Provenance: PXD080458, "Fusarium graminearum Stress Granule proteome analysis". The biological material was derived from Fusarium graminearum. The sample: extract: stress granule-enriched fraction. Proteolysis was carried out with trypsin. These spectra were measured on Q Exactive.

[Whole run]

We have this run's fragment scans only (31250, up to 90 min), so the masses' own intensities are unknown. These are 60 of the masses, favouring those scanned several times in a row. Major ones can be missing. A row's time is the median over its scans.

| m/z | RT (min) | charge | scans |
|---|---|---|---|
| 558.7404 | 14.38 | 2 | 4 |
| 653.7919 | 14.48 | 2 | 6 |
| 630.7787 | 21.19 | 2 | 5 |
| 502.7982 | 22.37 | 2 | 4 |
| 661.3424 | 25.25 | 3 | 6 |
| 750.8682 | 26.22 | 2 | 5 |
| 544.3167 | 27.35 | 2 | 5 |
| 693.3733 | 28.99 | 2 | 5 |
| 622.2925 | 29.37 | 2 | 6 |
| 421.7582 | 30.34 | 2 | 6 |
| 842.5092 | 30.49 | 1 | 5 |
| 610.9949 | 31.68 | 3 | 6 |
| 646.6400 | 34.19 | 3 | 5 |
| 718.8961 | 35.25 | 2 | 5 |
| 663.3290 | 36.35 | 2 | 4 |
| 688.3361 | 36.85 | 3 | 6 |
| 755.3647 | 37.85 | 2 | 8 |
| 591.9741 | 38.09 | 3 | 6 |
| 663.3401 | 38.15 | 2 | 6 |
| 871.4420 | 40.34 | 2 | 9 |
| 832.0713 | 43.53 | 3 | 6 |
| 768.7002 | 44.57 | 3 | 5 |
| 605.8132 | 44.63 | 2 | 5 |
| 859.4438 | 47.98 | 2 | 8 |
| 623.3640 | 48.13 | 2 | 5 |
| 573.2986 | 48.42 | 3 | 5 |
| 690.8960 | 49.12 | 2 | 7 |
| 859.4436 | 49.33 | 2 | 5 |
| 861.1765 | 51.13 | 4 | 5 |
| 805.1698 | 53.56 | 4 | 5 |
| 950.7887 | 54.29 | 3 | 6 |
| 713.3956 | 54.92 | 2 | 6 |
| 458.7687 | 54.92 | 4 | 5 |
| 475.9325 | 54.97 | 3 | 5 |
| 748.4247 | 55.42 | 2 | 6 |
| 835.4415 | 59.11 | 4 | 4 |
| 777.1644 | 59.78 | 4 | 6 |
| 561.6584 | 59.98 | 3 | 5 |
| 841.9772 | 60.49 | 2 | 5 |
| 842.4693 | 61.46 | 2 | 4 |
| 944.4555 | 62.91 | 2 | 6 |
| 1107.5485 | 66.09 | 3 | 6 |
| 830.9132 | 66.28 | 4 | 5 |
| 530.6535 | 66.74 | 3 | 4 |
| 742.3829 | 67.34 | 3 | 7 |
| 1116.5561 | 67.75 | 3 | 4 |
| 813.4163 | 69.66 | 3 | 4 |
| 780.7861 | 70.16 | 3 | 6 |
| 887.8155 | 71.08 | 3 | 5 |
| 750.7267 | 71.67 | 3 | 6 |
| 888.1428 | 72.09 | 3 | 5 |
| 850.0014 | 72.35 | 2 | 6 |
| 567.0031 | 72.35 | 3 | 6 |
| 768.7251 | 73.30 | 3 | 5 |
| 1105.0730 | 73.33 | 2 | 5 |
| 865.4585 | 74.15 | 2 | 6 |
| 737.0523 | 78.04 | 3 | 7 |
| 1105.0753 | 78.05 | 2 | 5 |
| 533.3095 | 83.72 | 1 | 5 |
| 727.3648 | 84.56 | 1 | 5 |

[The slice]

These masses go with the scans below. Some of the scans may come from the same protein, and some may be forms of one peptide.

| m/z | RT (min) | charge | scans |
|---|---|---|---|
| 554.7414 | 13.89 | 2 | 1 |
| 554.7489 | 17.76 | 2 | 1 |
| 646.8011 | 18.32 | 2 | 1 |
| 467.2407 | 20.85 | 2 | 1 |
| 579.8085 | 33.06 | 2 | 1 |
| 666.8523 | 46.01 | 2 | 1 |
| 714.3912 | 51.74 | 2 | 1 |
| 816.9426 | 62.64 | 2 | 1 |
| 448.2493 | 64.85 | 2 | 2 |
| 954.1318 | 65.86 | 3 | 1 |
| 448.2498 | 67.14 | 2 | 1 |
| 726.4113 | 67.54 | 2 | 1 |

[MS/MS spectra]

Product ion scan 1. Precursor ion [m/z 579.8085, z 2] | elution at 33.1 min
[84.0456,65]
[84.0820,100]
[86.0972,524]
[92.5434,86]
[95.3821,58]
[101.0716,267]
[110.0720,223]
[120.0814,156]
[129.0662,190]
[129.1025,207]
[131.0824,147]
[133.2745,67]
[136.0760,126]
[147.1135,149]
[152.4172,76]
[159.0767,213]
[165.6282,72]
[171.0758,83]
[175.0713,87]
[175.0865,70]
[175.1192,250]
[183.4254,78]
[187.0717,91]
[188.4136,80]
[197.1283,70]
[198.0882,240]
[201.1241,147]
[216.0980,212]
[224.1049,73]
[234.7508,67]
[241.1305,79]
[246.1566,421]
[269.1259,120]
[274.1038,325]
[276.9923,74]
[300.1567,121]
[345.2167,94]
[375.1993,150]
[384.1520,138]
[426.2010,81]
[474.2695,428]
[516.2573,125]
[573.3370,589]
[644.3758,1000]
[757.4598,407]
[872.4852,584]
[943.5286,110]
Fragment annotation: 84.0456 [imm(E-H2O)], 86.0972 [imm(L/I)], 101.0716 [a2], 129.0662 [b2], 131.0824 [internal-AS-CO], 159.0767 [internal-AS], 175.1192 [y1], 187.0717 [internal-AD], 198.0882 [b3-H2O], 216.0980 [b3], 246.1566 [y2], 269.1259 [b4-H2O], 274.1038 [internal-SAD], 300.1567 [internal-ADL], 375.1993 [y3], 384.1520 [b5-H2O], 474.2695 [y4], 573.3370 [y5], 644.3758 [y6], 757.4598 [y7], 872.4852 [y8], 943.5286 [y9]
Leading candidate: GASADLAVVEAR
Reliability: 99%

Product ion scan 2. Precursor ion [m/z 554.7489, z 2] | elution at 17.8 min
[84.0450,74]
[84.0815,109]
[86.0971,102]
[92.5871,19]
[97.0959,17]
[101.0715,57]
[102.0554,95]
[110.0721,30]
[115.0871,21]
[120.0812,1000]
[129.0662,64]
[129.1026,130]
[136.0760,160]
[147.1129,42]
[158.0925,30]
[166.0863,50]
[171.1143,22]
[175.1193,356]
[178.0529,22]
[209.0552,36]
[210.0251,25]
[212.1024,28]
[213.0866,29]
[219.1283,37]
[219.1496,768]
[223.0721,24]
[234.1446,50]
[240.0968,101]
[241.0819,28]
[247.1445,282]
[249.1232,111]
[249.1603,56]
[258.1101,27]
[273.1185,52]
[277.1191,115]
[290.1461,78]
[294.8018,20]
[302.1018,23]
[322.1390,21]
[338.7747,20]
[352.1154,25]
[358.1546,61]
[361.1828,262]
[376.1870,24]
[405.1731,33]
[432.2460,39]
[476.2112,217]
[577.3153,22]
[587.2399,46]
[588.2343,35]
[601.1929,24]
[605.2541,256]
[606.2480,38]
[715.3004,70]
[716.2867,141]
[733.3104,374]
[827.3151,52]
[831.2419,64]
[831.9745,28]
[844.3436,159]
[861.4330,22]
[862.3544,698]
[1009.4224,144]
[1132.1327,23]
Fragment annotation: 84.0450 [imm(E-H2O)], 101.0715 [imm(Q)], 102.0554 [imm(E)], 120.0812 [imm(F)], 158.0925 [y1-NH3], 175.1193 [y1], 219.1496 [a2], 240.0968 [internal-EQ-H2O], 247.1445 [b2], 249.1232 [internal-FE-CO], 258.1101 [internal-EQ], 273.1185 [y2-NH3], 277.1191 [internal-FE], 290.1461 [y2], 358.1546 [y6-H2O++], 361.1828 [y3], 376.1870 [b3], 476.2112 [y4], 587.2399 [y5-H2O], 605.2541 [y5], 715.3004 [y6-H2O], 716.2867 [y6-NH3], 733.3104 [y6], 844.3436 [y7-H2O], 862.3544 [y7], 1009.4224 [y8]
Leading candidate: VFEQEDADR
Reliability: 99%

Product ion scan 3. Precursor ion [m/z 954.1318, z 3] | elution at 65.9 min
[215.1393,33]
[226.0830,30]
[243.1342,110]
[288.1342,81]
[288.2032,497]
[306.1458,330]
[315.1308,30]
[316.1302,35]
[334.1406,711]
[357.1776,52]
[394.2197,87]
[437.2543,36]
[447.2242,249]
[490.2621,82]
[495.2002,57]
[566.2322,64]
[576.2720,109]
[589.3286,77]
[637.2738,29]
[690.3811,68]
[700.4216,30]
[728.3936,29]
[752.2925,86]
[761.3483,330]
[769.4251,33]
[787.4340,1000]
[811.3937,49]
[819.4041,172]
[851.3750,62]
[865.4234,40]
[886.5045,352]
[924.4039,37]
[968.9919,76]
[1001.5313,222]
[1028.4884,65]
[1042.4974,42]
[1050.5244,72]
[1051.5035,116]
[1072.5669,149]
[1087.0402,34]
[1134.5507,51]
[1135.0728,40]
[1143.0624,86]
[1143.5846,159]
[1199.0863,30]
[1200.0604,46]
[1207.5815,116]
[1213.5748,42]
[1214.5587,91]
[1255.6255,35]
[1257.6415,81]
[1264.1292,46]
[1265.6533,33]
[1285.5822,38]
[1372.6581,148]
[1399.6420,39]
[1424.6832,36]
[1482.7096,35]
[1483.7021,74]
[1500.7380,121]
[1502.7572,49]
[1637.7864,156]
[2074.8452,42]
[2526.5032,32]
Fragment annotation: 215.1393 [internal-LE-CO], 243.1342 [internal-LE], 288.2032 [y2], 306.1458 [a3], 315.1308 [internal-ENA], 316.1302 [b3-H2O], 334.1406 [b3], 357.1776 [internal-LEN], 394.2197 [y7++], 437.2543 [internal-SLVH], 447.2242 [b4], 490.2621 [y4], 576.2720 [b5], 589.3286 [y5], 690.3811 [y6], 761.3483 [b7], 769.4251 [y7-H2O], 787.4340 [y7], 819.4041 [y15++], 886.5045 [y8], 924.4039 [b8], 968.9919 [y18++], 1001.5313 [y9], 1028.4884 [b19-H2O++], 1050.5244 [y19++], 1072.5669 [y10], 1134.5507 [y21-NH3++], 1143.0624 [y21++], 1199.0863 [y22-NH3++], 1207.5815 [y22++], 1255.6255 [y23-NH3++], 1257.6415 [y12], 1264.1292 [y23++], 1372.6581 [y13], 1482.7096 [y14-H2O], 1483.7021 [y14-NH3], 1500.7380 [y14], 1637.7864 [y15]
Leading candidate: [+42.0106]-SGFLENAYSLVHQDNAADVPTVSDLR
Reliability: 99%

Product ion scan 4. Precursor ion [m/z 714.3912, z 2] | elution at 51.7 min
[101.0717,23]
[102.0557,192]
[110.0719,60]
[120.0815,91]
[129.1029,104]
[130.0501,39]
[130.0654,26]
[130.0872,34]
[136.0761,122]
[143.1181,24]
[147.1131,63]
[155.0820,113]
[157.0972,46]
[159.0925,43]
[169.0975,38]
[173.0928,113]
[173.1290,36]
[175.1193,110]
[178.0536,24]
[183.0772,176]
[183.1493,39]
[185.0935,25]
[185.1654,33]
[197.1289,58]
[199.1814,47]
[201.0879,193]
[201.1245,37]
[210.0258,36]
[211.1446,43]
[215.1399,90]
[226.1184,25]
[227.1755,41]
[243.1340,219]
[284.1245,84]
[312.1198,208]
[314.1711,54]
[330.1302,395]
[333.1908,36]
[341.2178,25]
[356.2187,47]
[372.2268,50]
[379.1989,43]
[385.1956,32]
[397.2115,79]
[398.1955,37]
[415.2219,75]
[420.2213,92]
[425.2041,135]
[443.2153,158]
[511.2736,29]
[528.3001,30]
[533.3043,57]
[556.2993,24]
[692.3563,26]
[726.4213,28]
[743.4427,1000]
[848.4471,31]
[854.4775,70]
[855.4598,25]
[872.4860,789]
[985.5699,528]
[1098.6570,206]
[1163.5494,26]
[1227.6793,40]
Fragment annotation: 102.0557 [a1], 173.0928 [a2], 173.1290 [internal-LS-CO], 175.1193 [y1], 183.0772 [b2-H2O], 183.1493 [internal-PL-CO], 199.1814 [internal-LI-CO], 201.0879 [b2], 201.1245 [internal-LS], 211.1446 [internal-PL], 215.1399 [internal-EL-CO], 227.1755 [internal-LI], 243.1340 [internal-EL], 312.1198 [b3-H2O], 314.1711 [internal-AEL], 330.1302 [b3], 333.1908 [y3], 356.2187 [internal-ELI], 372.2268 [y7++], 415.2219 [a4], 420.2213 [y4], 425.2041 [b4-H2O], 443.2153 [b4], 528.3001 [a5], 533.3043 [y5], 556.2993 [b5], 726.4213 [y7-NH3], 743.4427 [y7], 854.4775 [y8-H2O], 855.4598 [y8-NH3], 872.4860 [y8], 985.5699 [y9], 1098.6570 [y10]
Leading candidate: EAELIEPLLSSAR
Reliability: 99%

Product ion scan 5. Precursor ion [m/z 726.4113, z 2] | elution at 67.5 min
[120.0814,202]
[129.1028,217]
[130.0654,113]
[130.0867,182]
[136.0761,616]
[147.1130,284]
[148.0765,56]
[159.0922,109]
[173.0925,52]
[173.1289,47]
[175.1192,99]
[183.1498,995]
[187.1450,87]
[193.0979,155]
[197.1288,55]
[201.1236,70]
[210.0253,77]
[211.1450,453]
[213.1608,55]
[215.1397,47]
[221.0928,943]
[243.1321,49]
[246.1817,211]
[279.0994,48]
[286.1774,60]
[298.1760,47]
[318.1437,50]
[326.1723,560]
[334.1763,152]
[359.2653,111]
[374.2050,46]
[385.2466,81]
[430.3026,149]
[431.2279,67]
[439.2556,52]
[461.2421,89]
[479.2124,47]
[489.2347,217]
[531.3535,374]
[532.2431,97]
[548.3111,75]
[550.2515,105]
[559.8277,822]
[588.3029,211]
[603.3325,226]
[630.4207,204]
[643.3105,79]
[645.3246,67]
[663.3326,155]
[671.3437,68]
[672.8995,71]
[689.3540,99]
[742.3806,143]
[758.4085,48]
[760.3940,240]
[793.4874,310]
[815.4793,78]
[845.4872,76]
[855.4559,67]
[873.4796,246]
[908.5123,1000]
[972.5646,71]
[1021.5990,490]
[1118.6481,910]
Fragment annotation: 129.1028 [y1-H2O], 130.0867 [y1-NH3], 136.0761 [imm(Y)], 147.1130 [y1], 173.0925 [internal-TA], 173.1289 [internal-VT-CO], 183.1498 [internal-LP-CO], 193.0979 [a2], 201.1236 [internal-VT], 211.1450 [internal-LP], 213.1608 [internal-LV], 221.0928 [b2], 246.1817 [y2], 279.0994 [internal-DY], 286.1774 [internal-TAL], 326.1723 [internal-PLD], 334.1763 [b3], 359.2653 [y3], 385.2466 [internal-VTAL], 430.3026 [y4], 431.2279 [b4], 439.2556 [internal-LPLD], 479.2124 [internal-DYVT], 489.2347 [internal-PLDY], 531.3535 [y5], 559.8277 [y10++], 588.3029 [internal-PLDYV], 630.4207 [y6], 689.3540 [internal-PLDYVT], 793.4874 [y7], 908.5123 [y8], 1021.5990 [y9], 1118.6481 [y10]
Leading candidate: YGLPLDYVTALVK
Reliability: 99%

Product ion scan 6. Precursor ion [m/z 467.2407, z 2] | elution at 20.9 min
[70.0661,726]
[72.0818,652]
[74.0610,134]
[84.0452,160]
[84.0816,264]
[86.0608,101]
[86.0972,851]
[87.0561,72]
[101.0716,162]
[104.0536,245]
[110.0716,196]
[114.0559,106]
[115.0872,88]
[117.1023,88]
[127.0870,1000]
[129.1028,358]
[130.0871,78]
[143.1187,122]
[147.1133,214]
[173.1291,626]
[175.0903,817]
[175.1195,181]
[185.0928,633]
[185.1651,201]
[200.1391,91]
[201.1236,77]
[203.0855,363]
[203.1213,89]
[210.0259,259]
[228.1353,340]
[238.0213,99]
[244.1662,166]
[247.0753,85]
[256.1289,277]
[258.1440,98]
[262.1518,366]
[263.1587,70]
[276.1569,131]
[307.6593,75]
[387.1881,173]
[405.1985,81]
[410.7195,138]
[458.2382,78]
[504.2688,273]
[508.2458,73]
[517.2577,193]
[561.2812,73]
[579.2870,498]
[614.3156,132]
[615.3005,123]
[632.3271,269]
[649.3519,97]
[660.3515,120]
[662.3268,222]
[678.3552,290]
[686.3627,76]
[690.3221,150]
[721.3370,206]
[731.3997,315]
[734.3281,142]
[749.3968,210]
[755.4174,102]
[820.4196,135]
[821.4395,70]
Fragment annotation: 72.0818 [imm(V)], 84.0452 [imm(E-H2O)], 84.0816 [imm(K-NH3)], 101.0716 [imm(Q)], 104.0536 [imm(M)], 129.1028 [y1-H2O], 130.0871 [y1-NH3], 147.1133 [y1], 175.0903 [a2], 203.0855 [b2], 258.1440 [y2-H2O], 276.1569 [y2], 307.6593 [y5-H2O++], 387.1881 [y3-H2O], 405.1985 [y3], 458.2382 [prec-H2O++], 504.2688 [y4], 614.3156 [y5-H2O], 615.3005 [y5-NH3], 632.3271 [y5], 731.3997 [y6]
Leading candidate: AMVQVEEK
Reliability: 99%

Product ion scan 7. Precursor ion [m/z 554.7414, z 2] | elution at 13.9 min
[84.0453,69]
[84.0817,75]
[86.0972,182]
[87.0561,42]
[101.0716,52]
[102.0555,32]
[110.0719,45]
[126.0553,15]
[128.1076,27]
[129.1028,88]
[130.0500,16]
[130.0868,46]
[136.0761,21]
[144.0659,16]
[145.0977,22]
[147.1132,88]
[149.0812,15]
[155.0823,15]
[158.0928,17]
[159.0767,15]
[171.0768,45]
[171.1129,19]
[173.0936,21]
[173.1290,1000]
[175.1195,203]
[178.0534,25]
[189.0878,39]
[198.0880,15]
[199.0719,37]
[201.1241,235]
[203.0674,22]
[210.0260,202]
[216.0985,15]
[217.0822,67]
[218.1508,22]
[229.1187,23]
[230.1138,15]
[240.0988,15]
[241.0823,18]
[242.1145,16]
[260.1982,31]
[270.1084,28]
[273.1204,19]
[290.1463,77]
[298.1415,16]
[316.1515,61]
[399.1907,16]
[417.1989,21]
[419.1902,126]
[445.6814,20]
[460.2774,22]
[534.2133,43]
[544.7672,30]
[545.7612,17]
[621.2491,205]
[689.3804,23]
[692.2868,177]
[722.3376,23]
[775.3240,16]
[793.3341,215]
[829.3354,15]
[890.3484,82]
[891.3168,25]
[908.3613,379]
Fragment annotation: 84.0453 [imm(E-H2O)], 86.0972 [imm(L/I)], 102.0555 [imm(E)], 145.0977 [internal-TA-CO], 155.0823 [internal-TA-H2O], 158.0928 [y1-NH3], 159.0767 [internal-AS], 173.0936 [internal-TA], 173.1290 [a2], 175.1195 [y1], 189.0878 [internal-DT-CO], 199.0719 [internal-DT-H2O], 201.1241 [b2], 203.0674 [internal-SD], 217.0822 [internal-DT], 229.1187 [internal-LD], 273.1204 [y2-NH3], 290.1463 [y2], 298.1415 [b3-H2O], 316.1515 [b3], 399.1907 [b4-H2O], 417.1989 [b4], 419.1902 [y3], 445.6814 [y8-H2O++], 534.2133 [y4], 621.2491 [y5], 692.2868 [y6], 775.3240 [y7-H2O], 793.3341 [y7], 890.3484 [y8-H2O], 908.3613 [y8]
Leading candidate: SLDTASDEDR
Reliability: 99%

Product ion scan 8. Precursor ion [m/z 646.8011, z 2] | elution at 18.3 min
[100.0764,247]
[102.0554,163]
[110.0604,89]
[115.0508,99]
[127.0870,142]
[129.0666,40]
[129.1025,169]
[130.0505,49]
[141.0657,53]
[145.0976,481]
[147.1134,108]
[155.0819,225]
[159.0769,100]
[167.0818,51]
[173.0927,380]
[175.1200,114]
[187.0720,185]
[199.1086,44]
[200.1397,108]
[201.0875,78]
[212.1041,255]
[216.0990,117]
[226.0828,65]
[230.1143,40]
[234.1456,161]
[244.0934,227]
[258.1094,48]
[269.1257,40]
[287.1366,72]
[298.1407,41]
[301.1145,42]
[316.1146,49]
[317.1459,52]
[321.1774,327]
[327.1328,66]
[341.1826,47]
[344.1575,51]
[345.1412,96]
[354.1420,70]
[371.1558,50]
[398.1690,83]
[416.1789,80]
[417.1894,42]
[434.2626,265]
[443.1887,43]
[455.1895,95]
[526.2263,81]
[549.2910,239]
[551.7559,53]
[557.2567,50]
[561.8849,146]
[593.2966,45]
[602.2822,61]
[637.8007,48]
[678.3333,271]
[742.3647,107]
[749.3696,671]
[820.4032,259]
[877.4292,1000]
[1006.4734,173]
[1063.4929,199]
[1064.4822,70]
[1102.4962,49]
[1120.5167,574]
Fragment annotation: 102.0554 [imm(E)], 115.0508 [internal-GG], 129.0666 [internal-GA], 129.1025 [y1-H2O], 141.0657 [internal-TG-H2O], 145.0976 [a2], 147.1134 [y1], 155.0819 [b2-H2O], 159.0769 [internal-TG], 173.0927 [b2], 187.0720 [internal-GE], 201.0875 [internal-AE], 212.1041 [b3-H2O], 216.0990 [internal-TGG], 226.0828 [internal-GGE-H2O], 230.1143 [b3], 234.1456 [y2], 244.0934 [internal-GGE], 258.1094 [internal-EGA], 269.1257 [b4-H2O], 287.1366 [b4], 301.1145 [internal-GGEG], 316.1146 [internal-AED], 321.1774 [y3], 345.1412 [internal-TGGE], 398.1690 [b5-H2O], 416.1789 [b5], 434.2626 [y4], 455.1895 [b6-H2O], 526.2263 [b7-H2O], 549.2910 [y5], 551.7559 [y12-H2O++], 602.2822 [y13-H2O++], 637.8007 [prec-H2O++], 678.3333 [y6], 749.3696 [y7], 820.4032 [y8], 877.4292 [y9], 1006.4734 [y10], 1063.4929 [y11], 1102.4962 [y12-H2O], 1120.5167 [y12]
Leading candidate: ATGGEGAAEDLSSK
Reliability: 99%

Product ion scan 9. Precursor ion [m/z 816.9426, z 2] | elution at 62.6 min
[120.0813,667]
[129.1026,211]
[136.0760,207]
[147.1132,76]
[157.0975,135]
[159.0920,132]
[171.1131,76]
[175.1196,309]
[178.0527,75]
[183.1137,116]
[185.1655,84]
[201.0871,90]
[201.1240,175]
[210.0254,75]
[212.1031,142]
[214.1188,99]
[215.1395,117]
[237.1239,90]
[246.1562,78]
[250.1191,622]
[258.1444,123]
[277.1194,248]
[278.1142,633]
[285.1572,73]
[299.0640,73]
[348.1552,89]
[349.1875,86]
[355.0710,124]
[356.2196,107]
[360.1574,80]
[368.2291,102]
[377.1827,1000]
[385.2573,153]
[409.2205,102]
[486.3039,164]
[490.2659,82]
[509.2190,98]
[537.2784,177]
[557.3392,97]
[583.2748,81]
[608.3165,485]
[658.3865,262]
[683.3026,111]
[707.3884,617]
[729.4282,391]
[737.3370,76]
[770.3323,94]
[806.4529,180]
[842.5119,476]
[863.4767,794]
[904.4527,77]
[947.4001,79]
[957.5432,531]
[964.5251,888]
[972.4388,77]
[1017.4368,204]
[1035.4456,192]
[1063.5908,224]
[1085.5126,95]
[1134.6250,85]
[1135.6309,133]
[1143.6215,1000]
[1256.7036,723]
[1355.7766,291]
Fragment annotation: 136.0760 [imm(Y)], 159.0920 [imm(W)], 175.1196 [y1], 250.1191 [a2], 278.1142 [b2], 349.1875 [a3], 360.1574 [b3-NH3], 368.2291 [y3-NH3], 377.1827 [b3], 385.2573 [y3], 486.3039 [y4], 490.2659 [b4], 557.3392 [y5], 658.3865 [y6], 729.4282 [y7], 842.5119 [y8], 904.4527 [b7], 957.5432 [y9], 1143.6215 [y10], 1256.7036 [y11], 1355.7766 [y12]
Leading candidate: NYVIWDIATATPLR
Reliability: 99%
Likely interfering peptide: GVGAGSATDM[+15.9949]TAFEAVTGVVAQYAR (3+, m/z 815.73): 157.0975 [b2], 214.1188 [b3], 246.1562 [y2], 285.1572 [b4], 409.2205 [y3], 537.2784 [y4], 608.3165 [y5], 707.3884 [y6], 806.4529 [y7], 863.4767 [y8], 964.5251 [y9], 1035.4456 [b12], 1063.5908 [y10], 1134.6250 [y11]

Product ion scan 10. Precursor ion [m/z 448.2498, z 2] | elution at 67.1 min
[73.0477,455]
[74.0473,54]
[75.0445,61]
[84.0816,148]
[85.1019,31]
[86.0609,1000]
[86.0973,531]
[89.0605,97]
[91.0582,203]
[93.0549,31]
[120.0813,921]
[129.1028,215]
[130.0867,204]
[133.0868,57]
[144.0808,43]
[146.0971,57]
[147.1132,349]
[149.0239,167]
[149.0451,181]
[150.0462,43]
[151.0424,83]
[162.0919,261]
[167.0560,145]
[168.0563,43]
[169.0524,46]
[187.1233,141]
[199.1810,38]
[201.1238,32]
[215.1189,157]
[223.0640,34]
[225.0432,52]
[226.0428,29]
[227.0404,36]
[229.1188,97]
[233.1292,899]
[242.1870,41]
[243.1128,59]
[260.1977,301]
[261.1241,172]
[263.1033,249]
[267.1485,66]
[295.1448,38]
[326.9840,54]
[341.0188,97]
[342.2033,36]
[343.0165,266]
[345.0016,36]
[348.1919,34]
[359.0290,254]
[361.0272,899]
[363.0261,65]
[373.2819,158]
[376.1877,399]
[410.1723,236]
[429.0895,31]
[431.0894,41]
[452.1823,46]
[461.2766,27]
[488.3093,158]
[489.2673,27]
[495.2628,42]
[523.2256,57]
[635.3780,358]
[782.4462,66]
Fragment annotation: -
Leading candidate: unknown

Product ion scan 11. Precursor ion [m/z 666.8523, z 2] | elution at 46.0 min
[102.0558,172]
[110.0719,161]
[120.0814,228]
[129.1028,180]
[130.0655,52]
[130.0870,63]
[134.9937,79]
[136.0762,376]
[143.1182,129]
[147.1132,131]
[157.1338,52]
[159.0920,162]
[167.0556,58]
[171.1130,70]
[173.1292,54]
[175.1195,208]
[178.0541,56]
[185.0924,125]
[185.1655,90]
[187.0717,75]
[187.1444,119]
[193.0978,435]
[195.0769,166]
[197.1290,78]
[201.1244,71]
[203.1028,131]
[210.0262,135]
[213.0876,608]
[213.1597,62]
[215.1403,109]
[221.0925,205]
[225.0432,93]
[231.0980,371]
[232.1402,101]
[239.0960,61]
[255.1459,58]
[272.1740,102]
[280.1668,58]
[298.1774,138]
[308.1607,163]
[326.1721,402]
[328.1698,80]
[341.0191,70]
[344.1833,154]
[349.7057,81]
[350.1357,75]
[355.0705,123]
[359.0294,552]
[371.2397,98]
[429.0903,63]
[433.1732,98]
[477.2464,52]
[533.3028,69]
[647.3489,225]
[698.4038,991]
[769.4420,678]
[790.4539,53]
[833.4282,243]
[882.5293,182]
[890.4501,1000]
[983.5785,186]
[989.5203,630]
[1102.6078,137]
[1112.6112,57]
Fragment annotation: 102.0558 [imm(E)], 136.0762 [imm(Y)], 175.1195 [y1], 193.0978 [a2], 221.0925 [b2], 255.1459 [y2-NH3], 272.1740 [y2], 326.1721 [internal-ETL-H2O], 328.1698 [internal-PMV], 344.1833 [internal-ETL], 349.7057 [y6++], 350.1357 [b3], 371.2397 [y3], 433.1732 [b4-H2O], 698.4038 [y6], 769.4420 [y7], 882.5293 [y8], 983.5785 [y9], 1112.6112 [y10]
Leading candidate: GYETLAPMVVPR
Reliability: 99%

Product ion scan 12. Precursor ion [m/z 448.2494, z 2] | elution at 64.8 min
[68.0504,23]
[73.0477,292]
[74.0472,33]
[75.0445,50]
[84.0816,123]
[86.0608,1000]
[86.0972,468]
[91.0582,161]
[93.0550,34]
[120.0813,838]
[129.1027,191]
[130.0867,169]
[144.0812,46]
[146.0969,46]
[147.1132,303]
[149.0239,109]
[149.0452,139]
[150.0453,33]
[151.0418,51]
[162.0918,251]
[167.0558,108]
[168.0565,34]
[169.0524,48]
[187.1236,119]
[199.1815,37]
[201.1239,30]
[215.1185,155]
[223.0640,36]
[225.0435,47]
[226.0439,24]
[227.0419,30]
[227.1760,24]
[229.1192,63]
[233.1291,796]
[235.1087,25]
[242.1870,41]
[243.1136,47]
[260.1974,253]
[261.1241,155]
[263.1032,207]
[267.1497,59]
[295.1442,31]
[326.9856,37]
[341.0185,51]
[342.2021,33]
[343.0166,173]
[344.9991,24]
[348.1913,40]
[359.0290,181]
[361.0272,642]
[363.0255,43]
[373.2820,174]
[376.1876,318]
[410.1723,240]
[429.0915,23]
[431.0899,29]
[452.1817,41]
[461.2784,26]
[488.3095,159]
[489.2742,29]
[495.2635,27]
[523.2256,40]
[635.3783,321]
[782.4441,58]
Fragment annotation: 84.0816 [imm(K-NH3)], 86.0972 [imm(L/I)], 120.0813 [imm(F)], 242.1870 [y2-H2O], 260.1974 [y2], 373.2820 [y3], 488.3095 [y4], 523.2256 [b4]
Leading candidate: YFPDLKI
Reliability: 15%
Alternatives: YPFDLKI - 15%
The order of two neighbouring residues is in doubt.

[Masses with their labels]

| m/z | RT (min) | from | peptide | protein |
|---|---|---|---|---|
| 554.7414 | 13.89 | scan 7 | SLDTASDEDR | PRT1 |
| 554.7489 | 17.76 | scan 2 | VFEQEDADR | PRT1 |
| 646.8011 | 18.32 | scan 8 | ATGGEGAAEDLSSK | Coatomer subunit beta (A0A2H3FZX8) |
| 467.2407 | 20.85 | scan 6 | AMVQVEEK | Coatomer subunit beta (A0A2H3FZX8) |
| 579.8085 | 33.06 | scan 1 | GASADLAVVEAR | PRT1 |
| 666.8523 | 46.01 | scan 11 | GYETLAPMVVPR | V-type proton ATPase subunit C (A0A2H3FU63) |
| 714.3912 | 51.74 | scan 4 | EAELIEPLLSSAR | Coatomer subunit beta (A0A2H3FZX8) |
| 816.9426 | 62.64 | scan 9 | NYVIWDIATATPLR | PRT1 |
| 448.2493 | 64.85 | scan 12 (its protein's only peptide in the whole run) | YFPDLKI (only a guess) | histidine kinase (A0A9N8WV53), if the peptide is right (rests on one peptide) |
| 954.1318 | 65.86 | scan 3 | [+42.0106]-SGFLENAYSLVHQDNAADVPTVSDLR | Coatomer subunit beta (A0A2H3FZX8) |
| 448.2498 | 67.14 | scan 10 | unassigned | - |
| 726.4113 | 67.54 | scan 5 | YGLPLDYVTALVK | V-type proton ATPase subunit C (A0A2H3FU63) |

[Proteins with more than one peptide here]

- Scans 1, 2, 7 and 9: 4 peptides of Eukaryotic translation initiation factor 3 subunit B (PRT1, A0A2H3H3N2, Gibberella zeae). These scans cover residues 278-291, 657-677 and 719-728 of its 746 residues.
- Scans 3, 4, 6 and 8: 4 peptides of Coatomer subunit beta (FUG_LOCUS55398, A0A2H3FZX8, Gibberella zeae). These scans cover residues 2-27, 129-141, 655-662 and 707-720 of its 957 residues.
- Scans 5 and 11: 2 peptides of V-type proton ATPase subunit C (FUG_LOCUS580605, A0A2H3FU63, Gibberella zeae). These scans cover residues 208-219 and 318-330 of its 398 residues.